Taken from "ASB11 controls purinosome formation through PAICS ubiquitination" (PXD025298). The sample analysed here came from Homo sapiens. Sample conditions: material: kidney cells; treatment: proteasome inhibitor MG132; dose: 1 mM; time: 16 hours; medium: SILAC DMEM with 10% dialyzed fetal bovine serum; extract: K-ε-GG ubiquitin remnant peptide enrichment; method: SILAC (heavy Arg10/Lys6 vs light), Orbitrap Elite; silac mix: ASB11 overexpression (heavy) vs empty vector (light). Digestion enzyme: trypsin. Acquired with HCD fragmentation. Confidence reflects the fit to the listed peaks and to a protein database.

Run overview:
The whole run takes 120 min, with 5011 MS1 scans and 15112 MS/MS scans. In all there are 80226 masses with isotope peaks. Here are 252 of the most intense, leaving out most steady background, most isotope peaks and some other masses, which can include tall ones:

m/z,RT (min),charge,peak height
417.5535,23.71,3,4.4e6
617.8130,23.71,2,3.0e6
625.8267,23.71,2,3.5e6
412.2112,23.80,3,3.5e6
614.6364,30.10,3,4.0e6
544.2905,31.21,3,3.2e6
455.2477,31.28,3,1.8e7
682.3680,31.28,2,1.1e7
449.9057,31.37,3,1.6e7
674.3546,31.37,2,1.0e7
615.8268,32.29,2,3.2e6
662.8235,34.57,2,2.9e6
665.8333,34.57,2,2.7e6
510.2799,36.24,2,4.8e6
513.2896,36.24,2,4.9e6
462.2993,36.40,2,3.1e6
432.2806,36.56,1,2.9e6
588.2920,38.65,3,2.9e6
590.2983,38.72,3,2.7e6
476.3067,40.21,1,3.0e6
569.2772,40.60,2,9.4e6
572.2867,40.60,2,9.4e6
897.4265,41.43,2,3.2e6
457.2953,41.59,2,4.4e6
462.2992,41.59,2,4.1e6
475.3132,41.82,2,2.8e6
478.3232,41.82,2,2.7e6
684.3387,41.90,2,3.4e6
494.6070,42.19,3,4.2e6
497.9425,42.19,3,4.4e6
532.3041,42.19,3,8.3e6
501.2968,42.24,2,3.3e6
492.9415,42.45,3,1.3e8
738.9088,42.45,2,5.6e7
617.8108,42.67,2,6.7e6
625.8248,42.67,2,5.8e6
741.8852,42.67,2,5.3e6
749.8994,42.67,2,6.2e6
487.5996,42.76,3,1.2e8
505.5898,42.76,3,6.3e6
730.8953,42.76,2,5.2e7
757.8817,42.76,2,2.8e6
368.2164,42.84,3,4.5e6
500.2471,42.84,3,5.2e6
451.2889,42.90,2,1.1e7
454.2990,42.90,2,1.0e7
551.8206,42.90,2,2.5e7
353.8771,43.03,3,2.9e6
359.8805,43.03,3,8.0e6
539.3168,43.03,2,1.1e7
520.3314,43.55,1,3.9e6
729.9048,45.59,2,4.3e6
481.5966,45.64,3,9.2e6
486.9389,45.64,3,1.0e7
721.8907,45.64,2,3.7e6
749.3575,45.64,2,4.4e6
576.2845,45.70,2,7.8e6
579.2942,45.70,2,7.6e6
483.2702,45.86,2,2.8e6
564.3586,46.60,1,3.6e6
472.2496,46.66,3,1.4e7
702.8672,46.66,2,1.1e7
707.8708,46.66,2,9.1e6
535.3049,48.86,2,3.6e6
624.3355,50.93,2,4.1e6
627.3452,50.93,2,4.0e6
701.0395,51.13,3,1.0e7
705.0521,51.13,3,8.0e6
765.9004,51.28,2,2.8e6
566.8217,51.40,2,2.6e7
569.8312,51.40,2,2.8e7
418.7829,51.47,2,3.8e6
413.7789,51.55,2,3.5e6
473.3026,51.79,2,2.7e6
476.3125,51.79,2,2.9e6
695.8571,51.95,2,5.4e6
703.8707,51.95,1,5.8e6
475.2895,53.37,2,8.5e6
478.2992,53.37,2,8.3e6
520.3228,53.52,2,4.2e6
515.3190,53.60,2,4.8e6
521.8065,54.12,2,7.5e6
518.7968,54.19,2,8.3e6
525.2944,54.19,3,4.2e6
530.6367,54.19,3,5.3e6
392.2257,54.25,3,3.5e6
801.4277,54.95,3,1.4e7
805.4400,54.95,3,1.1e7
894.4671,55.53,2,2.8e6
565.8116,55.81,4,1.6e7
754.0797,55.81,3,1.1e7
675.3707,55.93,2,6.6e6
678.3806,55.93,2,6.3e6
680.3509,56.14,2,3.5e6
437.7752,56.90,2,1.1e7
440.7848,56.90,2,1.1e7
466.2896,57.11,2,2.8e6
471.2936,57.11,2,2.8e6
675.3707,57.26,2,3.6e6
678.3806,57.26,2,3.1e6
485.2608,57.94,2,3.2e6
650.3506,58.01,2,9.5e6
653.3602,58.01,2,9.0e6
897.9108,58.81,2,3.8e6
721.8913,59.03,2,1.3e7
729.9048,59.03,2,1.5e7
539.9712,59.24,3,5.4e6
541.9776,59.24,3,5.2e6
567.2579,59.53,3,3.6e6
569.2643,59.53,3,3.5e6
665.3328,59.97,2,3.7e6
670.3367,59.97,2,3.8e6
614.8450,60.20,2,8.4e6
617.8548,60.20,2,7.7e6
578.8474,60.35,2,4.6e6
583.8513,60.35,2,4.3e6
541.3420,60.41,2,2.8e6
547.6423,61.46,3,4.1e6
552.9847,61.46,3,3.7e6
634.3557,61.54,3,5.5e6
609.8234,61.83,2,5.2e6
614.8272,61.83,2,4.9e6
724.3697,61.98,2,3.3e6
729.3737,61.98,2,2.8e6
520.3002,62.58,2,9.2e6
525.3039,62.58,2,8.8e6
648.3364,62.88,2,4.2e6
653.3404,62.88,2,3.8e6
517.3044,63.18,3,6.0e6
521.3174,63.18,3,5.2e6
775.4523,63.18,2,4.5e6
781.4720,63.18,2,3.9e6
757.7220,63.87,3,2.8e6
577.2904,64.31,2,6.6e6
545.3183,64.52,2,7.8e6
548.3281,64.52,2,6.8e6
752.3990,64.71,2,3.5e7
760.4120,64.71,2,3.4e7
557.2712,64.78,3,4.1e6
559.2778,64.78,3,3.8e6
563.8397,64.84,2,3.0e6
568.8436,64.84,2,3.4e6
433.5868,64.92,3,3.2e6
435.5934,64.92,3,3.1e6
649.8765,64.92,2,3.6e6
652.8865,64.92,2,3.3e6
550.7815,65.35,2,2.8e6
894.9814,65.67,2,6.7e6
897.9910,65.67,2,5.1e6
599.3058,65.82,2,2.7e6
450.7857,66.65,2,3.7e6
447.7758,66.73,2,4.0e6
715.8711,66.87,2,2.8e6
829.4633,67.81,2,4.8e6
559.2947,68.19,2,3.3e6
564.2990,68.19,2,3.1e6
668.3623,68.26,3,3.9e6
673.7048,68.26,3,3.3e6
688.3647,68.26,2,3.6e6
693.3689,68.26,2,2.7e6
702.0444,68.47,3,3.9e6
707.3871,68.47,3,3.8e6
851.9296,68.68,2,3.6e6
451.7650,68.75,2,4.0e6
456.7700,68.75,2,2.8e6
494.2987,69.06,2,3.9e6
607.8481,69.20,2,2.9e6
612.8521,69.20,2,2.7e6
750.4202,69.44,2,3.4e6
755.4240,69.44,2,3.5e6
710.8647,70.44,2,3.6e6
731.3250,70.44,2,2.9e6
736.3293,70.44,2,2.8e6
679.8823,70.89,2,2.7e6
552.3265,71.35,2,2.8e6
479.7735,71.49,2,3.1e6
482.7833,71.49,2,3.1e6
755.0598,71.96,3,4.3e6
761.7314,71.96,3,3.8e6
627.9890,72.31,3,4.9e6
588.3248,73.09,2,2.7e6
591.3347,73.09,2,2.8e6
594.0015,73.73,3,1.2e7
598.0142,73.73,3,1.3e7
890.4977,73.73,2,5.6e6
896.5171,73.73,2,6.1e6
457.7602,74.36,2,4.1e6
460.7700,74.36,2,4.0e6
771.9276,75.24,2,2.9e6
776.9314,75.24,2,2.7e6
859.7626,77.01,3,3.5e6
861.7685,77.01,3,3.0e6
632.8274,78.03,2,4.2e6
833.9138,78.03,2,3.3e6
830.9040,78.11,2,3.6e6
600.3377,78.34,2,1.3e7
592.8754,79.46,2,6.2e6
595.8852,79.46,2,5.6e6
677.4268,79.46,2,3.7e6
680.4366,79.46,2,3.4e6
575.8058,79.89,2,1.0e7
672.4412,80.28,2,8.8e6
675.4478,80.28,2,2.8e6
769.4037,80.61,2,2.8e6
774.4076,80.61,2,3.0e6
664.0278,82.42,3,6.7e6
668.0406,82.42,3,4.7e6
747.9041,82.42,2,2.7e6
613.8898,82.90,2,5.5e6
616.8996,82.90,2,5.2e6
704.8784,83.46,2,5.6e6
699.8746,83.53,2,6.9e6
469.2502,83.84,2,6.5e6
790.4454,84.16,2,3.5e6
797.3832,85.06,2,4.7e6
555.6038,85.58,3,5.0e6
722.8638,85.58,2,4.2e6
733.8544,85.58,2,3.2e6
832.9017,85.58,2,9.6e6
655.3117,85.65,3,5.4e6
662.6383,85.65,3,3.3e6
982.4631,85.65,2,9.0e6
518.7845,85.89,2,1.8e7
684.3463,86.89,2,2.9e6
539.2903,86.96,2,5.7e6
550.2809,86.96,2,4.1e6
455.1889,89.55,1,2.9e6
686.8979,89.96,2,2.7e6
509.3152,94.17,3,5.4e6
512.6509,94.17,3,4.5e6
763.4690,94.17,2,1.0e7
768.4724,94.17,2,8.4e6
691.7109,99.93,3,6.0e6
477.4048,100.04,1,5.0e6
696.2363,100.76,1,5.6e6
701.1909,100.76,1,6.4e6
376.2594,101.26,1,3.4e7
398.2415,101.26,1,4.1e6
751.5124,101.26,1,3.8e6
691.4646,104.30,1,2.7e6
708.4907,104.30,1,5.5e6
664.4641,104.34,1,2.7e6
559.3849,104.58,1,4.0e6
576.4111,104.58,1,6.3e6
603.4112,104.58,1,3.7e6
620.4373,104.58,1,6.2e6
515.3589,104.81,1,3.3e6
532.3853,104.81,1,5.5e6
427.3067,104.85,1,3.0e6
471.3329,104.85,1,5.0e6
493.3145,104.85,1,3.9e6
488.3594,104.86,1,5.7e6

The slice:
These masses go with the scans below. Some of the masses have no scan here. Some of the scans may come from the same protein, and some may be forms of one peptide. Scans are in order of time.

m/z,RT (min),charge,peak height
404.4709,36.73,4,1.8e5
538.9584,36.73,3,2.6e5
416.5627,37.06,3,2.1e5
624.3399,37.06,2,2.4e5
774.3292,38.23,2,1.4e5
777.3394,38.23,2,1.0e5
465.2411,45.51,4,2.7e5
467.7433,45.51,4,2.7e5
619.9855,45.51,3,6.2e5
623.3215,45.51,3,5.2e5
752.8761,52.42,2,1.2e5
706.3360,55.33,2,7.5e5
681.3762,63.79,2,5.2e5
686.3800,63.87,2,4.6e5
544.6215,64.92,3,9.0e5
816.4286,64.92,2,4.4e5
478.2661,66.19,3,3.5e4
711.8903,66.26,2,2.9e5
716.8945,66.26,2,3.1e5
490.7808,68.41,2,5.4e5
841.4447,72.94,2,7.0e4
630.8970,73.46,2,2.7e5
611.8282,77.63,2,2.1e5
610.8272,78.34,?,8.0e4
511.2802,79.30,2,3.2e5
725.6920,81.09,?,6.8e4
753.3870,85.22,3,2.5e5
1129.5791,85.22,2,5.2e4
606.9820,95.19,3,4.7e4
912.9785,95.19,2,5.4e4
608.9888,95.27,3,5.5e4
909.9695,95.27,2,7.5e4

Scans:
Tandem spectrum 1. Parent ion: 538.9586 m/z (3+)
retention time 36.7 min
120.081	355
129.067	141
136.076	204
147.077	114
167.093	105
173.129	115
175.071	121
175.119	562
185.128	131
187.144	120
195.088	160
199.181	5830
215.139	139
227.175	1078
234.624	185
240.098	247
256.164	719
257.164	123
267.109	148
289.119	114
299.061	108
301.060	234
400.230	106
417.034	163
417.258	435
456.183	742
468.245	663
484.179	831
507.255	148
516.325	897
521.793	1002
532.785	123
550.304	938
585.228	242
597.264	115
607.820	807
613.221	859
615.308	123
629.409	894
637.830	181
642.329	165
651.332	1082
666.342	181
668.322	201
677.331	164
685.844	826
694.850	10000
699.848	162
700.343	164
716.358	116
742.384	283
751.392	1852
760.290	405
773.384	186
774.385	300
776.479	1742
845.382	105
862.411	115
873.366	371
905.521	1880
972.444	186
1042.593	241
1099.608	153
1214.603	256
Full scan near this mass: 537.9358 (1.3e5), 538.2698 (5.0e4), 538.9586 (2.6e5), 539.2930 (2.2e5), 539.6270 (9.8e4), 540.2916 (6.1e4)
Possible identities:
1. LISSDGHEFIVK[GG]R: very strong
Marked peaks: 120.081 is imm F; 147.077 is internal SS-CO; 167.093 is internal GH-CO; 175.071 is internal SS; 175.119 is y1; 195.088 is internal GH; 199.181 is a2; 227.175 is b2; 267.109 is internal HE; 400.230 is y2-NH3; 417.258 is y2; 516.325 is y3; 521.793 is y7++; 550.304 is y8++; 607.820 is y9++; 629.409 is y4; 642.329 is y10-H2O++; 651.332 is y10++; 685.844 is y11-H2O++; 694.850 is y11++; 742.384 is y12-H2O++; 751.392 is y12++; 776.479 is y5; 905.521 is y6; 1099.608 is y8

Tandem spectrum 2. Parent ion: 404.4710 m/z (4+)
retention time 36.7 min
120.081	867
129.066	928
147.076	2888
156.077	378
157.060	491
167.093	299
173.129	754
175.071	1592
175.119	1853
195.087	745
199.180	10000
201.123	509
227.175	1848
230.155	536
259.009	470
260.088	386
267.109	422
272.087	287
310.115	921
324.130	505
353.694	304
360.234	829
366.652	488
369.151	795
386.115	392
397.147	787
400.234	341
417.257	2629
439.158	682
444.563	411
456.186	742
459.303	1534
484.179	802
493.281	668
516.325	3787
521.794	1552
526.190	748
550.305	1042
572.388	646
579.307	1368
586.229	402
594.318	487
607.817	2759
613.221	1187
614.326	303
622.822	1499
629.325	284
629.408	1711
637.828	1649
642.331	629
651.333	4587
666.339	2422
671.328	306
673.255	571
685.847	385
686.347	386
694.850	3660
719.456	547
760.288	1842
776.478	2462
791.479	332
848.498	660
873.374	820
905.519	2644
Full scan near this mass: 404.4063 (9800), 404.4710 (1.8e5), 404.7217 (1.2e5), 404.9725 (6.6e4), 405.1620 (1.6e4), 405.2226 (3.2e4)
Same neutral mass as scan 1, in a different charge state and at about the same time. Recurring here: that scan's y4, y5, y6, y7++, y8++, y9++, y10++ and y11++.
Possible identities:
1. LISSDGHEFIVK[GG]R: very strong
Marked peaks: 120.081 is imm F; 147.076 is internal SS-CO; 157.060 is internal SS-H2O; 167.093 is internal GH-CO; 173.129 is internal IS-CO; 175.071 is internal SS; 175.119 is y1; 195.087 is internal GH; 199.180 is a2; 201.123 is internal IS; 227.175 is b2; 260.088 is internal SDG; 267.109 is internal HE; 310.115 is internal DGH; 324.130 is internal GHE; 360.234 is internal FIV; 397.147 is internal SDGH; 400.234 is y2-NH3; 417.257 is y2; 439.158 is internal DGHE; 516.325 is y3; 521.794 is y7++; 550.305 is y8++; 607.817 is y9++; 629.408 is y4; 642.331 is y10-H2O++; 651.333 is y10++; 685.847 is y11-H2O++; 686.347 is y11-H2O++ isotope; 694.850 is y11++; 776.478 is y5; 905.519 is y6

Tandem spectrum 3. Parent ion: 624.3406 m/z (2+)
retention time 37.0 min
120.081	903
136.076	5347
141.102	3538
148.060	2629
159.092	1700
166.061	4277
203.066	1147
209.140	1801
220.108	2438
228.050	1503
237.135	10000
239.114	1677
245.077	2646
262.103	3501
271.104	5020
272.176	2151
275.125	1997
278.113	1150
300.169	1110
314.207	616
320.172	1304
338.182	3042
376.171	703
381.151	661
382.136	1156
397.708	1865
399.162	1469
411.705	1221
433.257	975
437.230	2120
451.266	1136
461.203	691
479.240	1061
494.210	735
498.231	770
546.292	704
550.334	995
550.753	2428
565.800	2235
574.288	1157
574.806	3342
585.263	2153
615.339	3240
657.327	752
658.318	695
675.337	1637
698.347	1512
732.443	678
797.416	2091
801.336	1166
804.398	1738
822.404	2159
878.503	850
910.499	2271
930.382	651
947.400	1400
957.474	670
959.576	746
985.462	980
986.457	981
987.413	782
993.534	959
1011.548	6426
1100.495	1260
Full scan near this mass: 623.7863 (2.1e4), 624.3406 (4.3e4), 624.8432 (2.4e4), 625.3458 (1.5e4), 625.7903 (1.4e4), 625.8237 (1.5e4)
Possible identities:
1. VHTIVISVQHD: very strong
Marked peaks: 209.140 is a2; 237.135 is b2; 239.114 is internal HT; 271.104 is y2; 314.207 is internal TIV; 320.172 is b3-H2O; 338.182 is b3; 381.151 is y3-H2O; 382.136 is y3-NH3; 399.162 is y3; 433.257 is b4-H2O; 451.266 is b4; 498.231 is y4; 550.334 is b5; 565.800 is y10-H2O++; 574.806 is y10++; 585.263 is y5; 615.339 is prec-H2O++; 698.347 is y6; 732.443 is b7-H2O; 797.416 is y7; 910.499 is y8; 959.576 is b9-H2O; 993.534 is y9-H2O; 1011.548 is y9

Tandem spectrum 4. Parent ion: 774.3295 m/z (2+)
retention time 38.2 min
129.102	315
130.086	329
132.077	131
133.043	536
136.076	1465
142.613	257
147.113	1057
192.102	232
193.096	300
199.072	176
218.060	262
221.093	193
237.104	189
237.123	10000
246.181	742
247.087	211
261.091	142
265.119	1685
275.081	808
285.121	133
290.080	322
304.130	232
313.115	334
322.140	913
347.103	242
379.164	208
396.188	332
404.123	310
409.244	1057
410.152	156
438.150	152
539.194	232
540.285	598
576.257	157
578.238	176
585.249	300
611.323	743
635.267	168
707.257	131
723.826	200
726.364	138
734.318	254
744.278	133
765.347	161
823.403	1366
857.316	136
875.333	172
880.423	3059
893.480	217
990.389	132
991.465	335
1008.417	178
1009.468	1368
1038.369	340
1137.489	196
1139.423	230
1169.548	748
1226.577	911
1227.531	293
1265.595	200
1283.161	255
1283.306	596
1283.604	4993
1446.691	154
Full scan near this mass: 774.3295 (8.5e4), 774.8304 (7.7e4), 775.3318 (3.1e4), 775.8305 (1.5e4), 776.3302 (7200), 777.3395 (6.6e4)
Possible identities:
1. TYGGC[Carbamidomethyl]EGPDAMYVK: very strong
Marked peaks: 129.102 is y1-H2O; 130.086 is y1-NH3; 133.043 is imm C(cam); 136.076 is imm Y; 147.113 is y1; 193.096 is internal YG-CO; 218.060 is internal GC[Carbamidomethyl]; 221.093 is internal YG; 237.123 is a2; 246.181 is y2; 265.119 is b2; 275.081 is internal GGC[Carbamidomethyl]; 290.080 is internal C[Carbamidomethyl]E; 304.130 is b3-H2O; 322.140 is b3; 347.103 is internal GC[Carbamidomethyl]E; 379.164 is b4; 404.123 is internal GGC[Carbamidomethyl]E; 409.244 is y3; 438.150 is internal YGGC[Carbamidomethyl]; 539.194 is b5; 540.285 is y4; 585.249 is y10++; 611.323 is y5; 823.403 is y7; 880.423 is y8; 991.465 is y9-H2O; 1009.468 is y9; 1139.423 is b11

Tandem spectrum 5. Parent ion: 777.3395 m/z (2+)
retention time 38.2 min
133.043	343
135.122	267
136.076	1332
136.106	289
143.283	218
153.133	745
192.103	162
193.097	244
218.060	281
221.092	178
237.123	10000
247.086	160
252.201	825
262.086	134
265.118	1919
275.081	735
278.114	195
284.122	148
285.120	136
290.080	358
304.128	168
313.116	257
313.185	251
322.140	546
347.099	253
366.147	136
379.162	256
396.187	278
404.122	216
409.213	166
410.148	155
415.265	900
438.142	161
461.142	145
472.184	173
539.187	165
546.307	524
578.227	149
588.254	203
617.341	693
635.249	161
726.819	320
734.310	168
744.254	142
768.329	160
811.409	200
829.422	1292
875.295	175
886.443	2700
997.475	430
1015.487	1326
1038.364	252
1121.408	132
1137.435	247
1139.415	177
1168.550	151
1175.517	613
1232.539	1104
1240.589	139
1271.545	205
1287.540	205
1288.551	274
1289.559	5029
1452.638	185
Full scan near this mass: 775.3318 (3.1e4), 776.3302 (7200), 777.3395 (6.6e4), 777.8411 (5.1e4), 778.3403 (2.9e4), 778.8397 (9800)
Against scan 4, the neutral mass is about 6.02 Da heavier. The peaks in common include that scan's b2, b3, b4, b5 and b11. Moved by the same mass: scan 4's y1 to 153.133, y2 to 252.201, y3 to 415.265, y4 to 546.307, y5 to 617.341.
Possible identities:
1. TYGGC[Carbamidomethyl]EGPDAMYVK[Label:13C(6)]: very strong
Marked peaks: 133.043 is imm C(cam); 135.122 is y1-H2O; 136.076 is imm Y; 136.106 is y1-NH3; 153.133 is y1; 193.097 is internal YG-CO; 218.060 is internal GC[Carbamidomethyl]; 221.092 is internal YG; 237.123 is a2; 252.201 is y2; 262.086 is internal C[Carbamidomethyl]E-CO; 265.118 is b2; 275.081 is internal GGC[Carbamidomethyl]; 278.114 is internal YGG; 284.122 is internal EGP; 290.080 is internal C[Carbamidomethyl]E; 304.128 is b3-H2O; 322.140 is b3; 347.099 is internal GC[Carbamidomethyl]E; 366.147 is internal AMY; 379.162 is b4; 404.122 is internal GGC[Carbamidomethyl]E; 415.265 is y3; 438.142 is internal YGGC[Carbamidomethyl]; 539.187 is b5; 546.307 is y4; 578.227 is internal PDAMY; 617.341 is y5; 726.819 is y13++; 768.329 is prec-H2O++; 811.409 is y7-H2O; 829.422 is y7; 886.443 is y8; 997.475 is y9-H2O; 1015.487 is y9; 1121.408 is b11-H2O; 1139.415 is b11; 1175.517 is y10; 1232.539 is y11; 1271.545 is y12-H2O; 1289.559 is y12

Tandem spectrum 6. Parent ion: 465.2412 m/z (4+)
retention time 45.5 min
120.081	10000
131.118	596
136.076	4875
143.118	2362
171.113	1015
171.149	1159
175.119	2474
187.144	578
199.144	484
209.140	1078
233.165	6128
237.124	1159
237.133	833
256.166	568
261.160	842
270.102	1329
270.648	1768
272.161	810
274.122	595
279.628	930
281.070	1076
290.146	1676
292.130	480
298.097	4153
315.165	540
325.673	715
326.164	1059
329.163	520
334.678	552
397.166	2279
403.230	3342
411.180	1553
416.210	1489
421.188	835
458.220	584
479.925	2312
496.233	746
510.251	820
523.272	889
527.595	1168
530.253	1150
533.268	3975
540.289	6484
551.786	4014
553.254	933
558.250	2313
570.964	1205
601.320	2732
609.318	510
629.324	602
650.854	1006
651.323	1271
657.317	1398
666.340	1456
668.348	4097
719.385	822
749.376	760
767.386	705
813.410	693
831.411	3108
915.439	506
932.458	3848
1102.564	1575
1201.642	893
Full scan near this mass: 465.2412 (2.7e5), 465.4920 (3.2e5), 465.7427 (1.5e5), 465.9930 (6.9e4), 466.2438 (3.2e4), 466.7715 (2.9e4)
Possible identities:
1. FIC[Carbamidomethyl]HVVGITYQHIDR: very strong
Marked peaks: 120.081 is imm F; 136.076 is imm Y; 143.118 is internal GI-CO; 171.113 is internal GI; 171.149 is internal VV-CO; 175.119 is y1; 199.144 is internal VV; 209.140 is internal HV-CO; 233.165 is a2; 237.133 is internal HV; 256.166 is internal VVG; 261.160 is b2; 270.102 is internal C[Carbamidomethyl]H-CO; 270.648 is y4++; 272.161 is internal GIT; 274.122 is internal IC[Carbamidomethyl]; 279.628 is b4++; 290.146 is y2; 292.130 is internal YQ; 298.097 is internal C[Carbamidomethyl]H; 325.673 is y5-H2O++; 326.164 is y5-NH3++; 329.163 is b5++; 334.678 is y5++; 397.166 is internal C[Carbamidomethyl]HV; 403.230 is y3; 411.180 is internal IC[Carbamidomethyl]H; 416.210 is y6++; 421.188 is b3; 458.220 is y7-NH3++; 479.925 is y12+++; 496.233 is internal C[Carbamidomethyl]HVV; 510.251 is internal IC[Carbamidomethyl]HV; 523.272 is y8++; 530.253 is a4; 533.268 is y13+++; 540.289 is y4; 551.786 is y9++; 558.250 is b4; 570.964 is y14+++; 601.320 is y10++; 629.324 is a5; 650.854 is y11++; 651.323 is y5-NH3; 657.317 is b5; 668.348 is y5; 719.385 is y12++; 813.410 is b7; 831.411 is y6; 915.439 is y7-NH3; 932.458 is y7; 1102.564 is y9; 1201.642 is y10

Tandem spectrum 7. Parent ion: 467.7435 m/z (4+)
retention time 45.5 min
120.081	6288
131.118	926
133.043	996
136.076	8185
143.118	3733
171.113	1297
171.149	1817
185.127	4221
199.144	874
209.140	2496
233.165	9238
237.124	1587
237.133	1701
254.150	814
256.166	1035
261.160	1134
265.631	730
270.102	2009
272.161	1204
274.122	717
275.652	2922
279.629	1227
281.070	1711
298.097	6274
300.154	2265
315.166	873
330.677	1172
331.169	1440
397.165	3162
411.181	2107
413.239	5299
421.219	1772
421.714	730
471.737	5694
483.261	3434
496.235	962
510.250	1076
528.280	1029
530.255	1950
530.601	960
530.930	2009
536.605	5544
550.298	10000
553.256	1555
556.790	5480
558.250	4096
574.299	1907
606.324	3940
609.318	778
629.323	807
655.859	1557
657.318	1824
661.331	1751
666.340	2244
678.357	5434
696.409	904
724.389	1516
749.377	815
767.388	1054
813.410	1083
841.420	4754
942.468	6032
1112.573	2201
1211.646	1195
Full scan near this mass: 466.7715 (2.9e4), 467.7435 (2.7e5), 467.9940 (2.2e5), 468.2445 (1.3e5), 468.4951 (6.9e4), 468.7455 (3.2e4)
Relative to scan 6, this peptide measures about 10.01 Da heavier. Recurring here: that scan's b2, b4, b4++, b5 and b7. Shifted by that mass, divided by the ion's charge: that scan's y1 to 185.127, y2 to 300.154, y3 to 413.239, y4 to 550.298, y4++ to 275.652.
Possible identities:
1. FIC[Carbamidomethyl]HVVGITYQHIDR[Label:13C(6)15N(4)]: very strong
Marked peaks: 120.081 is imm F; 133.043 is imm C(cam); 136.076 is imm Y; 143.118 is internal GI-CO; 171.113 is internal GI; 171.149 is internal VV-CO; 185.127 is y1; 199.144 is internal VV; 209.140 is internal HV-CO; 233.165 is a2; 237.133 is internal HV; 254.150 is internal GIT-H2O; 256.166 is internal VVG; 261.160 is b2; 270.102 is internal C[Carbamidomethyl]H-CO; 272.161 is internal GIT; 274.122 is internal IC[Carbamidomethyl]; 275.652 is y4++; 279.629 is b4++; 298.097 is internal C[Carbamidomethyl]H; 300.154 is y2; 330.677 is y5-H2O++; 331.169 is y5-NH3++; 397.165 is internal C[Carbamidomethyl]HV; 411.181 is internal IC[Carbamidomethyl]H; 413.239 is y3; 471.737 is y7++; 483.261 is y12+++; 496.235 is internal C[Carbamidomethyl]HVV; 510.250 is internal IC[Carbamidomethyl]HV; 528.280 is y8++; 530.255 is a4; 536.605 is y13+++; 550.298 is y4; 556.790 is y9++; 558.250 is b4; 574.299 is y14+++; 606.324 is y10++; 629.323 is a5; 655.859 is y11++; 657.318 is b5; 661.331 is y5-NH3; 678.357 is y5; 724.389 is y12++; 813.410 is b7; 841.420 is y6; 942.468 is y7; 1112.573 is y9; 1211.646 is y10

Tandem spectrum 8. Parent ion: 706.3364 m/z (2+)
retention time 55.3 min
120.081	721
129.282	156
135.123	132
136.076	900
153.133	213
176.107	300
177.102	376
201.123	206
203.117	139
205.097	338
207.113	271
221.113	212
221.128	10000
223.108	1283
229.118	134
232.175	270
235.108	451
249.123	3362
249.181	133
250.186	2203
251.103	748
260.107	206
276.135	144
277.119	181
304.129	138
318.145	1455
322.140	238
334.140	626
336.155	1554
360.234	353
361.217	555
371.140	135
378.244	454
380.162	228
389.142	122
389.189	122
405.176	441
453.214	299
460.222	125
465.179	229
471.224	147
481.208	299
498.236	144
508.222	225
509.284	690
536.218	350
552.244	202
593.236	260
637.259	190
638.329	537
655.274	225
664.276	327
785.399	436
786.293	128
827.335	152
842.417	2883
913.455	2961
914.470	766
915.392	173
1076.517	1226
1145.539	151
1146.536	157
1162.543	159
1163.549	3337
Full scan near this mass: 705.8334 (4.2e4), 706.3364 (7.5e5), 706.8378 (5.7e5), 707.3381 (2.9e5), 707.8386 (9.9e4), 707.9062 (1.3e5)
Possible identities:
1. TFSYAGFEMQPK[Label:13C(6)]: very strong
Marked peaks: 120.081 is imm F; 135.123 is y1-H2O; 136.076 is imm Y; 153.133 is y1; 177.102 is internal GF-CO; 205.097 is internal GF; 207.113 is internal FS-CO; 221.128 is a2; 223.108 is internal SY-CO; 232.175 is y2-H2O; 235.108 is internal FS; 249.123 is b2; 250.186 is y2; 251.103 is internal SY; 260.107 is internal MQ; 276.135 is internal AGF; 277.119 is internal FE; 304.129 is internal SYA-H2O; 318.145 is b3-H2O; 322.140 is internal SYA; 334.140 is internal GFE; 336.155 is b3; 360.234 is y3-H2O; 361.217 is y3-NH3; 378.244 is y3; 405.176 is internal AGFE; 465.179 is internal GFEM; 481.208 is b4-H2O; 509.284 is y4; 536.218 is internal FEMQ; 552.244 is b5-H2O; 638.329 is y5; 785.399 is y6; 842.417 is y7; 913.455 is y8; 914.470 is y8 isotope; 1076.517 is y9; 1145.539 is y10-H2O; 1146.536 is y10-H2O isotope; 1163.549 is y10

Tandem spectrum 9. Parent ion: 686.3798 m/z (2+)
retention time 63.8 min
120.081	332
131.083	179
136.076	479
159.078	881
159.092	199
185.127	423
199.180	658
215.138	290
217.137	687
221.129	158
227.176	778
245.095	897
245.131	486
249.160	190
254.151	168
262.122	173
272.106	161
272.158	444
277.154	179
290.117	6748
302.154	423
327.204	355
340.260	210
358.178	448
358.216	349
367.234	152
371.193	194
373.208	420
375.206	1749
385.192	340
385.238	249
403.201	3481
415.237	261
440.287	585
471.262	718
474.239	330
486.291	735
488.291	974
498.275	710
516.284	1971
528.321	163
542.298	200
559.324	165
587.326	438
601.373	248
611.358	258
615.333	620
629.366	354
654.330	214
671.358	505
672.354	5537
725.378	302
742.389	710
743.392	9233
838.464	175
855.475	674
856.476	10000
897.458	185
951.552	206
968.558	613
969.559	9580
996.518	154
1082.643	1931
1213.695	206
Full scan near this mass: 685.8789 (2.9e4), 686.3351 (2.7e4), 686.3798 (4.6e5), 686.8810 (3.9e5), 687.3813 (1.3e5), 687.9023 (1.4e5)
Possible identities:
1. TGMILLAGEITSR[Label:13C(6)15N(4)]: very strong
Marked peaks: 131.083 is a2; 159.078 is b2; 185.127 is y1; 199.180 is internal IL-CO; 215.138 is internal IT; 217.137 is internal MI-CO; 227.176 is internal IL; 245.131 is internal MI; 254.151 is y2-H2O; 262.122 is a3; 272.106 is b3-H2O; 272.158 is y2; 290.117 is b3; 302.154 is internal GMI; 340.260 is internal ILL; 358.216 is internal MIL; 371.193 is internal LAGE; 373.208 is y3; 375.206 is a4; 385.192 is b4-H2O; 403.201 is b4; 415.237 is internal GMIL; 486.291 is y4; 488.291 is a5; 498.275 is b5-H2O; 516.284 is b5; 601.373 is a6; 611.358 is b6-H2O; 615.333 is y5; 629.366 is b6; 672.354 is y6; 725.378 is y7-H2O; 743.392 is y7; 838.464 is y8-H2O; 856.476 is y8; 951.552 is y9-H2O; 969.559 is y9; 1082.643 is y10

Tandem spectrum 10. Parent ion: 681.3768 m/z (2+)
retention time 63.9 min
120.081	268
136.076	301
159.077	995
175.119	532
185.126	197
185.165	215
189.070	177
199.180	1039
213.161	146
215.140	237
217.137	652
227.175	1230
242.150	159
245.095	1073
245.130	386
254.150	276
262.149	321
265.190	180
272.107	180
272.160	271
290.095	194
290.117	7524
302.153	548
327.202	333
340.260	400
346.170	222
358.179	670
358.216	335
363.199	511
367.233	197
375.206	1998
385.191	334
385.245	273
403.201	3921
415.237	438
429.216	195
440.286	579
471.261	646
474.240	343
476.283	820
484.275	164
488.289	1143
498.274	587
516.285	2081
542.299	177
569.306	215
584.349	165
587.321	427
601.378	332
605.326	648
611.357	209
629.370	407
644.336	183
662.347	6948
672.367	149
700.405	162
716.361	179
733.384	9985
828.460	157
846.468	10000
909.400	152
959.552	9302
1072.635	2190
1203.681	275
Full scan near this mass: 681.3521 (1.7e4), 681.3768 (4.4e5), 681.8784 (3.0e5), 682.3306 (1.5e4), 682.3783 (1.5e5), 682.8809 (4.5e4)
Compared with scan 9, the neutral mass is about 10.01 Da lighter. The peaks in common include that scan's b2, b3, b4, b5 and b6. Moved by the same mass: that scan's y1 to 175.119, y2 to 262.149, y3 to 363.199, y4 to 476.283, y5 to 605.326.
Possible identities:
1. TGMILLAGEITSR: very strong
Marked peaks: 159.077 is b2; 175.119 is y1; 185.126 is internal LA; 189.070 is internal GM; 199.180 is internal IL-CO; 215.140 is internal IT; 217.137 is internal MI-CO; 227.175 is internal IL; 242.150 is internal LAG; 245.130 is internal MI; 262.149 is y2; 272.107 is b3-H2O; 290.117 is b3; 302.153 is internal GMI; 340.260 is internal ILL; 346.170 is y3-NH3; 358.216 is internal MIL; 363.199 is y3; 375.206 is a4; 385.191 is b4-H2O; 403.201 is b4; 415.237 is internal GMIL; 476.283 is y4; 488.289 is a5; 498.274 is b5-H2O; 516.285 is b5; 587.321 is y5-H2O; 601.378 is a6; 605.326 is y5; 611.357 is b6-H2O; 629.370 is b6; 644.336 is y6-H2O; 662.347 is y6; 672.367 is prec-H2O++; 700.405 is b7; 716.361 is y7-NH3; 733.384 is y7; 828.460 is y8-H2O; 846.468 is y8; 959.552 is y9; 1072.635 is y10; 1203.681 is y11

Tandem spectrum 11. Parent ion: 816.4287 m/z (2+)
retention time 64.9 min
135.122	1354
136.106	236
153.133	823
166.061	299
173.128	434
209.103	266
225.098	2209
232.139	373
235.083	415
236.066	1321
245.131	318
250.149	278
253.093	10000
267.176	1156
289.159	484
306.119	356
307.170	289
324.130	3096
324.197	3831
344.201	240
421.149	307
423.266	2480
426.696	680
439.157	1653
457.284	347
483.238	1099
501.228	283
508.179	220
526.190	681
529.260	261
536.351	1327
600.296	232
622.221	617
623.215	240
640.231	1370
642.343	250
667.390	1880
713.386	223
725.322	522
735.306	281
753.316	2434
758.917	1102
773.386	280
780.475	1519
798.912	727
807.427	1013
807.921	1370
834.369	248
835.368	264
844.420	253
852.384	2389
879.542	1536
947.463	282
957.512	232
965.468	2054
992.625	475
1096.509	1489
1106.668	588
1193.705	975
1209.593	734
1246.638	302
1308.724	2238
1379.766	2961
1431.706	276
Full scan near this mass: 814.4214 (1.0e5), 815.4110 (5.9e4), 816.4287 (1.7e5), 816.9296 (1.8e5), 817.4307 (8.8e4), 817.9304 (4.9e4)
Possible identities:
1. DHADSNIVIMLVGNK[Label:13C(6)]: very strong
Marked peaks: 135.122 is y1-H2O; 136.106 is y1-NH3; 153.133 is y1; 209.103 is internal HA; 225.098 is a2; 235.083 is b2-H2O; 245.131 is internal IM; 250.149 is y2-NH3; 253.093 is b2; 267.176 is y2; 306.119 is b3-H2O; 307.170 is y3-NH3; 324.130 is b3; 324.197 is y3; 344.201 is internal VIM; 421.149 is b4-H2O; 423.266 is y4; 426.696 is b8++; 439.157 is b4; 457.284 is internal IVIM; 483.238 is b9++; 508.179 is b5-H2O; 526.190 is b5; 536.351 is y5; 622.221 is b6-H2O; 623.215 is b6-H2O isotope; 640.231 is b6; 667.390 is y6; 725.322 is a7; 735.306 is b7-H2O; 753.316 is b7; 758.917 is y14++; 780.475 is y7; 807.427 is prec-H2O++; 807.921 is prec-NH3++; 834.369 is b8-H2O; 835.368 is b8-H2O isotope; 852.384 is b8; 879.542 is y8; 947.463 is b9-H2O; 965.468 is b9; 992.625 is y9; 1096.509 is b10; 1106.668 is y10; 1193.705 is y11; 1209.593 is b11; 1308.724 is y12; 1379.766 is y13

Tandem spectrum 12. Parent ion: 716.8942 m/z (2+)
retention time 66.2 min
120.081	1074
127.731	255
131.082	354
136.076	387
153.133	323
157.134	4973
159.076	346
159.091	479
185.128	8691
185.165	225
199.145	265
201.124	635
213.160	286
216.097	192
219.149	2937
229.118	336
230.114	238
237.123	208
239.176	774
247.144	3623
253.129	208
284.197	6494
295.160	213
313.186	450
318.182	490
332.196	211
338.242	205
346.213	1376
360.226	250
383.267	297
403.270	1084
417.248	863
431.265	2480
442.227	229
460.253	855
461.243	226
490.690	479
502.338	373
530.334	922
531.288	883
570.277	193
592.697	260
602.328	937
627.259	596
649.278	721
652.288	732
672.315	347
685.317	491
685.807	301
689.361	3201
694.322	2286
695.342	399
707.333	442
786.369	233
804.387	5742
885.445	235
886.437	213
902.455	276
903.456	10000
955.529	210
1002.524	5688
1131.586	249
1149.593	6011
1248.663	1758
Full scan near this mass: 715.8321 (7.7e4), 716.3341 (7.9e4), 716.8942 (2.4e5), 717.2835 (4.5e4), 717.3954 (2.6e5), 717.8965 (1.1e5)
Possible identities:
1. AIVFVVDSAAFQR[Label:13C(6)15N(4)]: very strong
Marked peaks: 120.081 is imm F; 131.082 is internal SA-CO; 157.134 is a2; 159.076 is internal SA; 185.128 is b2; 185.165 is internal IV-CO; 199.145 is internal VV; 213.160 is internal IV; 219.149 is internal VF-CO; 230.114 is internal SAA; 247.144 is internal VF; 284.197 is b3; 313.186 is y2; 346.213 is internal VFV; 360.226 is internal IVF; 403.270 is a4; 431.265 is b4; 460.253 is y3; 461.243 is internal FVVD; 502.338 is a5; 530.334 is b5; 531.288 is y4; 602.328 is y5; 689.361 is y6; 804.387 is y7; 885.445 is y8-H2O; 886.437 is y8-NH3; 903.456 is y8; 955.529 is b10-H2O; 1002.524 is y9; 1131.586 is y10-H2O; 1149.593 is y10; 1248.663 is b12

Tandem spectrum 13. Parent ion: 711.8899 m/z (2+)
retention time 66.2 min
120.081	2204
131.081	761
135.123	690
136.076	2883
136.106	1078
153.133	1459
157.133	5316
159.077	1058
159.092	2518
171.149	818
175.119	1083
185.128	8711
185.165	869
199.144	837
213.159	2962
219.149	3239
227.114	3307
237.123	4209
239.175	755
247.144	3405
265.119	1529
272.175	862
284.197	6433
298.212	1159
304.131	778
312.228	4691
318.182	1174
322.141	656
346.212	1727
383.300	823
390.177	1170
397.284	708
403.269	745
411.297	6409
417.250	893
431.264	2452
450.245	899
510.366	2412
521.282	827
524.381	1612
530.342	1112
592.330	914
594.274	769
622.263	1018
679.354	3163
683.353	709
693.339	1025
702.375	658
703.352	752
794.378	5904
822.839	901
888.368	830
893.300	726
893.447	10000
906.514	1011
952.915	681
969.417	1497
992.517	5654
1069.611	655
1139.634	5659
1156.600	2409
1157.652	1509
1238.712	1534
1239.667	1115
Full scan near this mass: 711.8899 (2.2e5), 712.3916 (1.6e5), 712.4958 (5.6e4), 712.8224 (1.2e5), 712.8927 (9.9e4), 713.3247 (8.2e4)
Relative to scan 12, this peptide measures about 10.01 Da lighter. Recurring here: that scan's b2, b3 and b4. Shifted by that mass: that scan's y3 to 450.245, y4 to 521.282, y6 to 679.354, y7 to 794.378, y8 to 893.447.
Possible identities:
1. AIVFVVDSAAFQR: very strong
Marked peaks: 120.081 is imm F; 131.081 is internal SA-CO; 157.133 is a2; 159.077 is internal SA; 171.149 is internal VV-CO; 175.119 is y1; 185.128 is b2; 185.165 is internal IV-CO; 199.144 is internal VV; 213.159 is internal IV; 219.149 is internal VF-CO; 247.144 is internal VF; 284.197 is b3; 346.212 is internal VFV; 403.269 is a4; 431.264 is b4; 450.245 is y3; 521.282 is y4; 679.354 is y6; 794.378 is y7; 893.447 is y8; 992.517 is y9

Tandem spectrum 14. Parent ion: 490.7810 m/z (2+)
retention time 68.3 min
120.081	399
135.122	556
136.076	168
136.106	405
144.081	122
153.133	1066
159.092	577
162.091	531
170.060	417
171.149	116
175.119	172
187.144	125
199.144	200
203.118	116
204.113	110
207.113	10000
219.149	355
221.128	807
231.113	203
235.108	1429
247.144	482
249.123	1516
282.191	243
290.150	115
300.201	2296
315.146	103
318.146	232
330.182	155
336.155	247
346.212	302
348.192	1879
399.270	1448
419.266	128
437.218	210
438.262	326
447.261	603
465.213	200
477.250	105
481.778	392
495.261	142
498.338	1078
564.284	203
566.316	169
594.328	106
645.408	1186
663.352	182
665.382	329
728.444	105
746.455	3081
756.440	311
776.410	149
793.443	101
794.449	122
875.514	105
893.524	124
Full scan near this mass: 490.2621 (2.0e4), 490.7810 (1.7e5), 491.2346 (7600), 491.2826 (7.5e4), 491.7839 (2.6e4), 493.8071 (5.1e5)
Possible identities:
1. SFTFVVFK[Label:13C(6)]: very strong
Marked peaks: 120.081 is imm F; 135.122 is y1-H2O; 136.106 is y1-NH3; 153.133 is y1; 171.149 is internal VV-CO; 199.144 is internal VV; 207.113 is a2; 219.149 is internal FV-CO; 221.128 is internal FT-CO; 231.113 is internal FT-H2O; 235.108 is b2; 247.144 is internal FV; 249.123 is internal FT; 282.191 is y2-H2O; 300.201 is y2; 318.146 is b3-H2O; 330.182 is internal TFV-H2O; 336.155 is b3; 346.212 is internal FVV; 348.192 is internal TFV; 399.270 is y3; 438.262 is y7-H2O++; 447.261 is y7++; 465.213 is b4-H2O; 481.778 is prec-H2O++; 495.261 is internal FTFV; 498.338 is y4; 564.284 is b5-H2O; 645.408 is y5; 663.352 is b6-H2O; 728.444 is y6-H2O; 746.455 is y6; 875.514 is y7-H2O; 893.524 is y7

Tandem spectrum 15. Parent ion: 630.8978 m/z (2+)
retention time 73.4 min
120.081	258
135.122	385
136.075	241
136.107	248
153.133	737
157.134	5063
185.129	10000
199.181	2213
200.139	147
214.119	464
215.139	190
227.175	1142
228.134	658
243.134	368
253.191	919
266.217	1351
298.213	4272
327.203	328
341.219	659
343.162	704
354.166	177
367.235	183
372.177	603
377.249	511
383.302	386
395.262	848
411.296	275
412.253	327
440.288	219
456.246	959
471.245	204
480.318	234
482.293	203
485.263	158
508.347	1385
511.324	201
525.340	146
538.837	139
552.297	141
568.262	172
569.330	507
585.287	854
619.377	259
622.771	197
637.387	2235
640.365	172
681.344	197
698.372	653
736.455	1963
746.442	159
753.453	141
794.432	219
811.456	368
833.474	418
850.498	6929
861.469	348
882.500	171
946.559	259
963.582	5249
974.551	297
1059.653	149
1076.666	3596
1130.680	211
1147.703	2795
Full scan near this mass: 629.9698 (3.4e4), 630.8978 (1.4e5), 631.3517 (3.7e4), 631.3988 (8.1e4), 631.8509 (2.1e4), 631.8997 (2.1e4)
Possible identities:
1. IALLNVELELK[Label:13C(6)]: very strong
Marked peaks: 135.122 is y1-H2O; 136.107 is y1-NH3; 153.133 is y1; 157.134 is a2; 185.129 is b2; 199.181 is internal LL-CO; 200.139 is internal LN-CO; 214.119 is internal NV; 215.139 is internal EL-CO; 227.175 is internal LL; 228.134 is internal LN; 243.134 is internal EL; 266.217 is y2; 298.213 is b3; 327.203 is internal LNV; 341.219 is internal LLN; 343.162 is internal NVE; 354.166 is internal ELE-H2O; 372.177 is internal ELE; 377.249 is y3-H2O; 383.302 is a4; 395.262 is y3; 411.296 is b4; 412.253 is internal ALLN; 440.288 is internal LLNV; 456.246 is internal LNVE; 471.245 is internal VELE; 482.293 is y8++; 485.263 is internal ELEL; 508.347 is y4; 525.340 is b5; 538.837 is y9++; 619.377 is y5-H2O; 637.387 is y5; 736.455 is y6; 753.453 is b7; 833.474 is y7-NH3; 850.498 is y7; 946.559 is y8-NH3; 963.582 is y8; 1076.666 is y9; 1130.680 is y10-NH3; 1147.703 is y10

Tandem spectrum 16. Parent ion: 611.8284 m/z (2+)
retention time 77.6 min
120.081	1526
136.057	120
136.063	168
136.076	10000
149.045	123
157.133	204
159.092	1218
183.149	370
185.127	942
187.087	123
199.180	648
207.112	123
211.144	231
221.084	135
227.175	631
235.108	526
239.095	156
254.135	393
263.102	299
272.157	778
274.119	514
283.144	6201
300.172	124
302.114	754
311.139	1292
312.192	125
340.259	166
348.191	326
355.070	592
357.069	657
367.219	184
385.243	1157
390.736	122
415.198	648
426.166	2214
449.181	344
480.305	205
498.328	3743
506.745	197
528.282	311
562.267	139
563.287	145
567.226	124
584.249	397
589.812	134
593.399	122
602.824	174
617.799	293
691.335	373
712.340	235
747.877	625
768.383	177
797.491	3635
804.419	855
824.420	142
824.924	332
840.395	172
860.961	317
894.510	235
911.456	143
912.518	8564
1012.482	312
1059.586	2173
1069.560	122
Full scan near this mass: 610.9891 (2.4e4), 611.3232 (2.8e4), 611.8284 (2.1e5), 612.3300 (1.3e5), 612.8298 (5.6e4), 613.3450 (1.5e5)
Possible identities:
1. YFDWILISR[Label:13C(6)15N(4)]: very strong
Marked peaks: 120.081 is imm F; 136.076 is imm Y; 159.092 is imm W; 185.127 is y1; 199.180 is internal IL-CO; 227.175 is internal IL; 235.108 is internal FD-CO; 263.102 is internal FD; 272.157 is y2; 274.119 is internal DW-CO; 283.144 is a2; 300.172 is internal WI; 302.114 is internal DW; 311.139 is b2; 340.259 is internal ILI; 385.243 is y3; 390.736 is y6-NH3++; 415.198 is internal DWI; 426.166 is b3; 449.181 is internal FDW; 498.328 is y4; 528.282 is internal DWIL; 562.267 is internal FDWI; 593.399 is y5-H2O; 602.824 is prec-H2O++; 797.491 is y6; 894.510 is y7-H2O; 912.518 is y7; 1059.586 is y8

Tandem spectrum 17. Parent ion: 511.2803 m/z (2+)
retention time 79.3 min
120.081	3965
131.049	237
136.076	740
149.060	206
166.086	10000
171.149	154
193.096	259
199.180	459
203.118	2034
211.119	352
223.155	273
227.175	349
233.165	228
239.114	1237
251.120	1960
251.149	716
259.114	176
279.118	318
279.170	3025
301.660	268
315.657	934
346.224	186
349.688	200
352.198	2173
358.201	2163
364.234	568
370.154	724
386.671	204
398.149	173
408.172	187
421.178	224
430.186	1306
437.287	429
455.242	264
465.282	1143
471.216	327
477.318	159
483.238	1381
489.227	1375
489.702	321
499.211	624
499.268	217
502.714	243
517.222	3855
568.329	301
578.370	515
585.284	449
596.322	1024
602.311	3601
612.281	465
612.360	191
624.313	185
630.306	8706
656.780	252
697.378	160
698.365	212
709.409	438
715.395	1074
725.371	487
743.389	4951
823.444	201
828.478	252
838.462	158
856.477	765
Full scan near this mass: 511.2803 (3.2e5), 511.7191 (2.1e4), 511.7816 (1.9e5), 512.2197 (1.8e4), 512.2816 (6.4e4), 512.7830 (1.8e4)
Possible identities:
1. FMTHLILF: very strong
Marked peaks: 120.081 is imm F; 166.086 is y1; 199.180 is internal LI-CO; 211.119 is internal TH-CO; 223.155 is internal HL-CO; 227.175 is internal LI; 239.114 is internal TH; 251.120 is a2; 251.149 is internal HL; 259.114 is b4++; 279.118 is b2; 279.170 is y2; 315.657 is b5++; 352.198 is internal THL; 364.234 is internal HLI; 370.154 is internal MTH; 465.282 is internal THLI; 477.318 is internal HLIL; 483.238 is internal MTHL; 489.227 is a4; 499.211 is b4-H2O; 517.222 is b4; 602.311 is a5; 630.306 is b5; 715.395 is a6; 743.389 is b6; 828.478 is a7; 838.462 is b7-H2O; 856.477 is b7

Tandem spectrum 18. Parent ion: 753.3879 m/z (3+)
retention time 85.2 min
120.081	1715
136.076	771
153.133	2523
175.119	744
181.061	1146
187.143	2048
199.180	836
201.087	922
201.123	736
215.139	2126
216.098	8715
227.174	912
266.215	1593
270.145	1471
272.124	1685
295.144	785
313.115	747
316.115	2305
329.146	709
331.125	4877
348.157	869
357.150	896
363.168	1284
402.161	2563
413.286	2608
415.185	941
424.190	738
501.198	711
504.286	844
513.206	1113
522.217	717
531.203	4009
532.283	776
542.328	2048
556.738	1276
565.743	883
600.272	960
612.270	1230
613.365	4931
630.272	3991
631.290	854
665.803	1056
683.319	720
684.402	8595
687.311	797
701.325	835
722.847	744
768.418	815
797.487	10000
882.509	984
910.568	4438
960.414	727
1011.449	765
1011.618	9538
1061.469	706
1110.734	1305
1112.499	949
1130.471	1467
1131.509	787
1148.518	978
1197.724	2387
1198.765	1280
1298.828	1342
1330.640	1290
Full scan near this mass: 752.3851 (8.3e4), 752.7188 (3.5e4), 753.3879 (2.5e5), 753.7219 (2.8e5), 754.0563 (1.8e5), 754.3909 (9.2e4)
Possible identities:
1. SQDAEVGDGTTSVTLLAAEFLK[Label:13C(6)]: very strong
Marked peaks: 120.081 is imm F; 153.133 is y1; 187.143 is internal TL-CO; 199.180 is internal LL-CO; 201.087 is internal AE; 201.123 is internal VT; 215.139 is internal TL; 216.098 is b2; 227.174 is internal LL; 266.215 is y2; 272.124 is internal VGD; 313.115 is b3-H2O; 316.115 is internal DAE; 329.146 is internal VGDG; 331.125 is b3; 348.157 is internal AEF; 402.161 is b4; 413.286 is y3; 415.185 is internal DAEV; 531.203 is b5; 542.328 is y4; 613.365 is y5; 630.272 is b6; 684.402 is y6; 797.487 is y7; 910.568 is y8; 1011.618 is y9; 1197.724 is y11

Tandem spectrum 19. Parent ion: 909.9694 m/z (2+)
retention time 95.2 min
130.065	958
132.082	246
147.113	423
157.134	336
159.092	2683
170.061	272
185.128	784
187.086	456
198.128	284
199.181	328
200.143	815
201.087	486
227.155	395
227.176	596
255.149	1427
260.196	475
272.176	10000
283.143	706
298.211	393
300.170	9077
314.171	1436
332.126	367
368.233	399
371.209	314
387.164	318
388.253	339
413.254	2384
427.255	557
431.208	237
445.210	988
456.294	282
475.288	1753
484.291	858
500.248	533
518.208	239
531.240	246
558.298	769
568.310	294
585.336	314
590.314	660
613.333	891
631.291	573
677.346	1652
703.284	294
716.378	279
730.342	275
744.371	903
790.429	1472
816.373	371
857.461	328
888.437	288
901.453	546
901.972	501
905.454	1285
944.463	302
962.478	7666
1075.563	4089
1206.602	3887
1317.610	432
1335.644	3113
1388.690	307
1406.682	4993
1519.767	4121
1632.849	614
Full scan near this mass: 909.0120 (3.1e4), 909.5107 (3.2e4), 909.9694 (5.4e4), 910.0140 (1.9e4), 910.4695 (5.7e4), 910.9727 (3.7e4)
Possible identities:
1. WLLAEMLGDLSDSQLK: very strong
Marked peaks: 147.113 is y1; 157.134 is internal LA-CO; 159.092 is imm W; 185.128 is internal LA; 199.181 is internal LL-CO; 201.087 is internal AE; 227.176 is internal LL; 260.196 is y2; 272.176 is a2; 298.211 is internal LLA; 300.170 is b2; 314.171 is internal LAE; 332.126 is internal AEM; 388.253 is y3; 413.254 is b3; 427.255 is internal LLAE; 445.210 is internal LAEM; 456.294 is a4; 475.288 is y4; 484.291 is b4; 585.336 is a5; 590.314 is y5; 613.333 is b5; 677.346 is y6; 716.378 is a6; 744.371 is b6; 790.429 is y7; 857.461 is b7; 888.437 is y8-NH3; 901.453 is prec-NH3++; 905.454 is y8; 944.463 is y9-H2O; 962.478 is y9; 1075.563 is y10; 1206.602 is y11; 1335.644 is y12; 1406.682 is y13; 1519.767 is y14; 1632.849 is y15

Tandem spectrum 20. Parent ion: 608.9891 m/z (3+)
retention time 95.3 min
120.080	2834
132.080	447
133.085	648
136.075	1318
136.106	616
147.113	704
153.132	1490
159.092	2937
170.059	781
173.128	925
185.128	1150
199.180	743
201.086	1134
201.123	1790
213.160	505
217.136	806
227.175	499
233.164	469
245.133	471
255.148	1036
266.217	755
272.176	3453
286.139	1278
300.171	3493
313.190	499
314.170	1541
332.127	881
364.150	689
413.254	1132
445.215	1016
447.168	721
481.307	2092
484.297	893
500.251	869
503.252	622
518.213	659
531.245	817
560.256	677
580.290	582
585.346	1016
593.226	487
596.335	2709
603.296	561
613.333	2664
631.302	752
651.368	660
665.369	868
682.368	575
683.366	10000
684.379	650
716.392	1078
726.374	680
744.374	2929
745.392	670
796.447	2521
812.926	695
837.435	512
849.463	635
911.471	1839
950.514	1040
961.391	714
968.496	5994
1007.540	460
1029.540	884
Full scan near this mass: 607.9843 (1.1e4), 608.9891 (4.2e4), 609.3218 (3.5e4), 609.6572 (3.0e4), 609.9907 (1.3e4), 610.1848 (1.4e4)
Compared with scan 19, the neutral mass is about 6.02 Da heavier. The peaks in common include scan 19's b2, b3, b4, b5 and b6. Shifted by that mass: that scan's y1 to 153.132, y2 to 266.217, y4 to 481.307, y5 to 596.335, y6 to 683.366.
Possible identities:
1. WLLAEMLGDLSDSQLK[Label:13C(6)]: very strong
Marked peaks: 136.106 is y1-NH3; 153.132 is y1; 159.092 is imm W; 173.128 is internal LS-CO; 185.128 is internal LA; 199.180 is internal LL-CO; 201.086 is internal AE; 201.123 is internal LS; 217.136 is internal ML-CO; 227.175 is internal LL; 245.133 is internal ML; 266.217 is y2; 272.176 is a2; 286.139 is internal LGD; 300.171 is b2; 314.170 is internal LAE; 332.127 is internal AEM; 413.254 is b3; 445.215 is internal LAEM; 481.307 is y4; 484.297 is b4; 585.346 is a5; 596.335 is y5; 613.333 is b5; 683.366 is y6; 684.379 is y6 isotope; 744.374 is b6; 796.447 is y7; 911.471 is y8; 968.496 is y9

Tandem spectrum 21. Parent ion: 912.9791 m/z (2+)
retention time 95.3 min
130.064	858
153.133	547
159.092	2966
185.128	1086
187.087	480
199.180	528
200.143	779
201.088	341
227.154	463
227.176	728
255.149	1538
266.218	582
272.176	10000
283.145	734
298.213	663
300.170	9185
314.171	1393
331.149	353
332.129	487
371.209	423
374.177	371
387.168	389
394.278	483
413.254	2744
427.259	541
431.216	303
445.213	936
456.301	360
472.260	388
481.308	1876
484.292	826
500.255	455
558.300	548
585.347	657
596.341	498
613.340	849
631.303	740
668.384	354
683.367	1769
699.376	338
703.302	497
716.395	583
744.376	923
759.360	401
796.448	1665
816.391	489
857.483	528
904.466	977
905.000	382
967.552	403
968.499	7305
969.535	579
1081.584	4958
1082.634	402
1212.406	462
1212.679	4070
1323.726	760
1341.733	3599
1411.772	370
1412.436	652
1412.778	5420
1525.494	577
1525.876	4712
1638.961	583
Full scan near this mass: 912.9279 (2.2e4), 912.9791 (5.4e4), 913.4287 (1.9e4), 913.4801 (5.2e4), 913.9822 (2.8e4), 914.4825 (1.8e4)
Same neutral mass as scan 20, at another charge and at about the same time. The peaks in common include scan 20's b6, y1, y2, y4, y5, y6, y7 and y9.
Possible identities:
1. WLLAEMLGDLSDSQLK[Label:13C(6)]: very strong
Marked peaks: 153.133 is y1; 159.092 is imm W; 185.128 is internal LA; 199.180 is internal LL-CO; 201.088 is internal AE; 227.176 is internal LL; 266.218 is y2; 272.176 is a2; 298.213 is internal LLA; 300.170 is b2; 314.171 is internal LAE; 332.129 is internal AEM; 374.177 is internal EML; 394.278 is y3; 413.254 is b3; 427.259 is internal LLAE; 445.213 is internal LAEM; 456.301 is a4; 481.308 is y4; 484.292 is b4; 585.347 is a5; 596.341 is y5; 613.340 is b5; 683.367 is y6; 744.376 is b6; 796.448 is y7; 904.466 is prec-NH3++; 968.499 is y9; 1081.584 is y10

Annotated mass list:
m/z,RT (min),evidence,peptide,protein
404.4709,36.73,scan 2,LISSDGHEFIVK[GG]R,ELOC
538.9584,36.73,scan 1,LISSDGHEFIVK[GG]R,ELOC
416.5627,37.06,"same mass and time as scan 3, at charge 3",VHTIVISVQHD,MAT2A
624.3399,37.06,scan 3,VHTIVISVQHD,MAT2A
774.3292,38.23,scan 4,TYGGC[Carbamidomethyl]EGPDAMYVK,ELOC
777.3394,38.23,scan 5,TYGGC[Carbamidomethyl]EGPDAMYVK[Label:13C(6)],ELOC
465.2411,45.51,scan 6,FIC[Carbamidomethyl]HVVGITYQHIDR,EIF3K
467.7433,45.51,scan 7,FIC[Carbamidomethyl]HVVGITYQHIDR[Label:13C(6)15N(4)],EIF3K
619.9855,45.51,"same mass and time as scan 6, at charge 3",FIC[Carbamidomethyl]HVVGITYQHIDR,EIF3K
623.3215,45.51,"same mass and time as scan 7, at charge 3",FIC[Carbamidomethyl]HVVGITYQHIDR[Label:13C(6)15N(4)],EIF3K
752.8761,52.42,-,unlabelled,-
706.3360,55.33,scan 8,TFSYAGFEMQPK[Label:13C(6)],CCT7
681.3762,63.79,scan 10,TGMILLAGEITSR,MAT2A
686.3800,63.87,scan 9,TGMILLAGEITSR[Label:13C(6)15N(4)],MAT2A
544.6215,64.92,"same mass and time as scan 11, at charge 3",DHADSNIVIMLVGNK[Label:13C(6)],RAB11B (or a close relative)
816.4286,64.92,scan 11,DHADSNIVIMLVGNK[Label:13C(6)],RAB11B (or a close relative)
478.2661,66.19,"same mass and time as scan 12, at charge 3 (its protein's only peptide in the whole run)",AIVFVVDSAAFQR[Label:13C(6)15N(4)],SRPRB (rests on one peptide)
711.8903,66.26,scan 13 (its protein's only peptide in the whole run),AIVFVVDSAAFQR,SRPRB (rests on one peptide)
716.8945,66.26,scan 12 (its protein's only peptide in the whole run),AIVFVVDSAAFQR[Label:13C(6)15N(4)],SRPRB (rests on one peptide)
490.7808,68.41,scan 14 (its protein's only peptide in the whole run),SFTFVVFK[Label:13C(6)],CPT1A (rests on one peptide)
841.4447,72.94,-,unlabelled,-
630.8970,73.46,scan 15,IALLNVELELK[Label:13C(6)],CCT7
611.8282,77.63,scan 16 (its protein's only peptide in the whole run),YFDWILISR[Label:13C(6)15N(4)],SACM1L (rests on one peptide)
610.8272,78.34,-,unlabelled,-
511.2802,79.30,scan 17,FMTHLILF,NUP107
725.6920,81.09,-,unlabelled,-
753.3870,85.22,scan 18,SQDAEVGDGTTSVTLLAAEFLK[Label:13C(6)],CCT7
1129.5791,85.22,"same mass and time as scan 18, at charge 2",SQDAEVGDGTTSVTLLAAEFLK[Label:13C(6)],CCT7
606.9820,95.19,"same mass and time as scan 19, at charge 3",WLLAEMLGDLSDSQLK,EIF3K
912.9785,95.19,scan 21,WLLAEMLGDLSDSQLK[Label:13C(6)],EIF3K
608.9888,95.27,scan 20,WLLAEMLGDLSDSQLK[Label:13C(6)],EIF3K
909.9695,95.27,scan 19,WLLAEMLGDLSDSQLK,EIF3K

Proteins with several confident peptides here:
- Scans 1, 2, 4 and 5: 2 peptides of Elongin-C (ELOC, Q15369). These scans cover residues 7-33 of its 112 residues.
- Scans 3, 9 and 10: 2 peptides of S-adenosylmethionine synthase isoform type-2 (MAT2A, P31153). These scans cover residues 62-74 and 200-210 of its 395 residues.
- Scans 6, 7, 19, 20 and 21: 2 peptides of Eukaryotic translation initiation factor 3 subunit K (EIF3K, Q9UBQ5). These scans cover residues 141-171 of its 218 residues.
- Scans 8, 15 and 18: 3 peptides of T-complex protein 1 subunit eta (CCT7, Q99832). These scans cover residues 85-106, 219-230 and 237-247 of its 543 residues.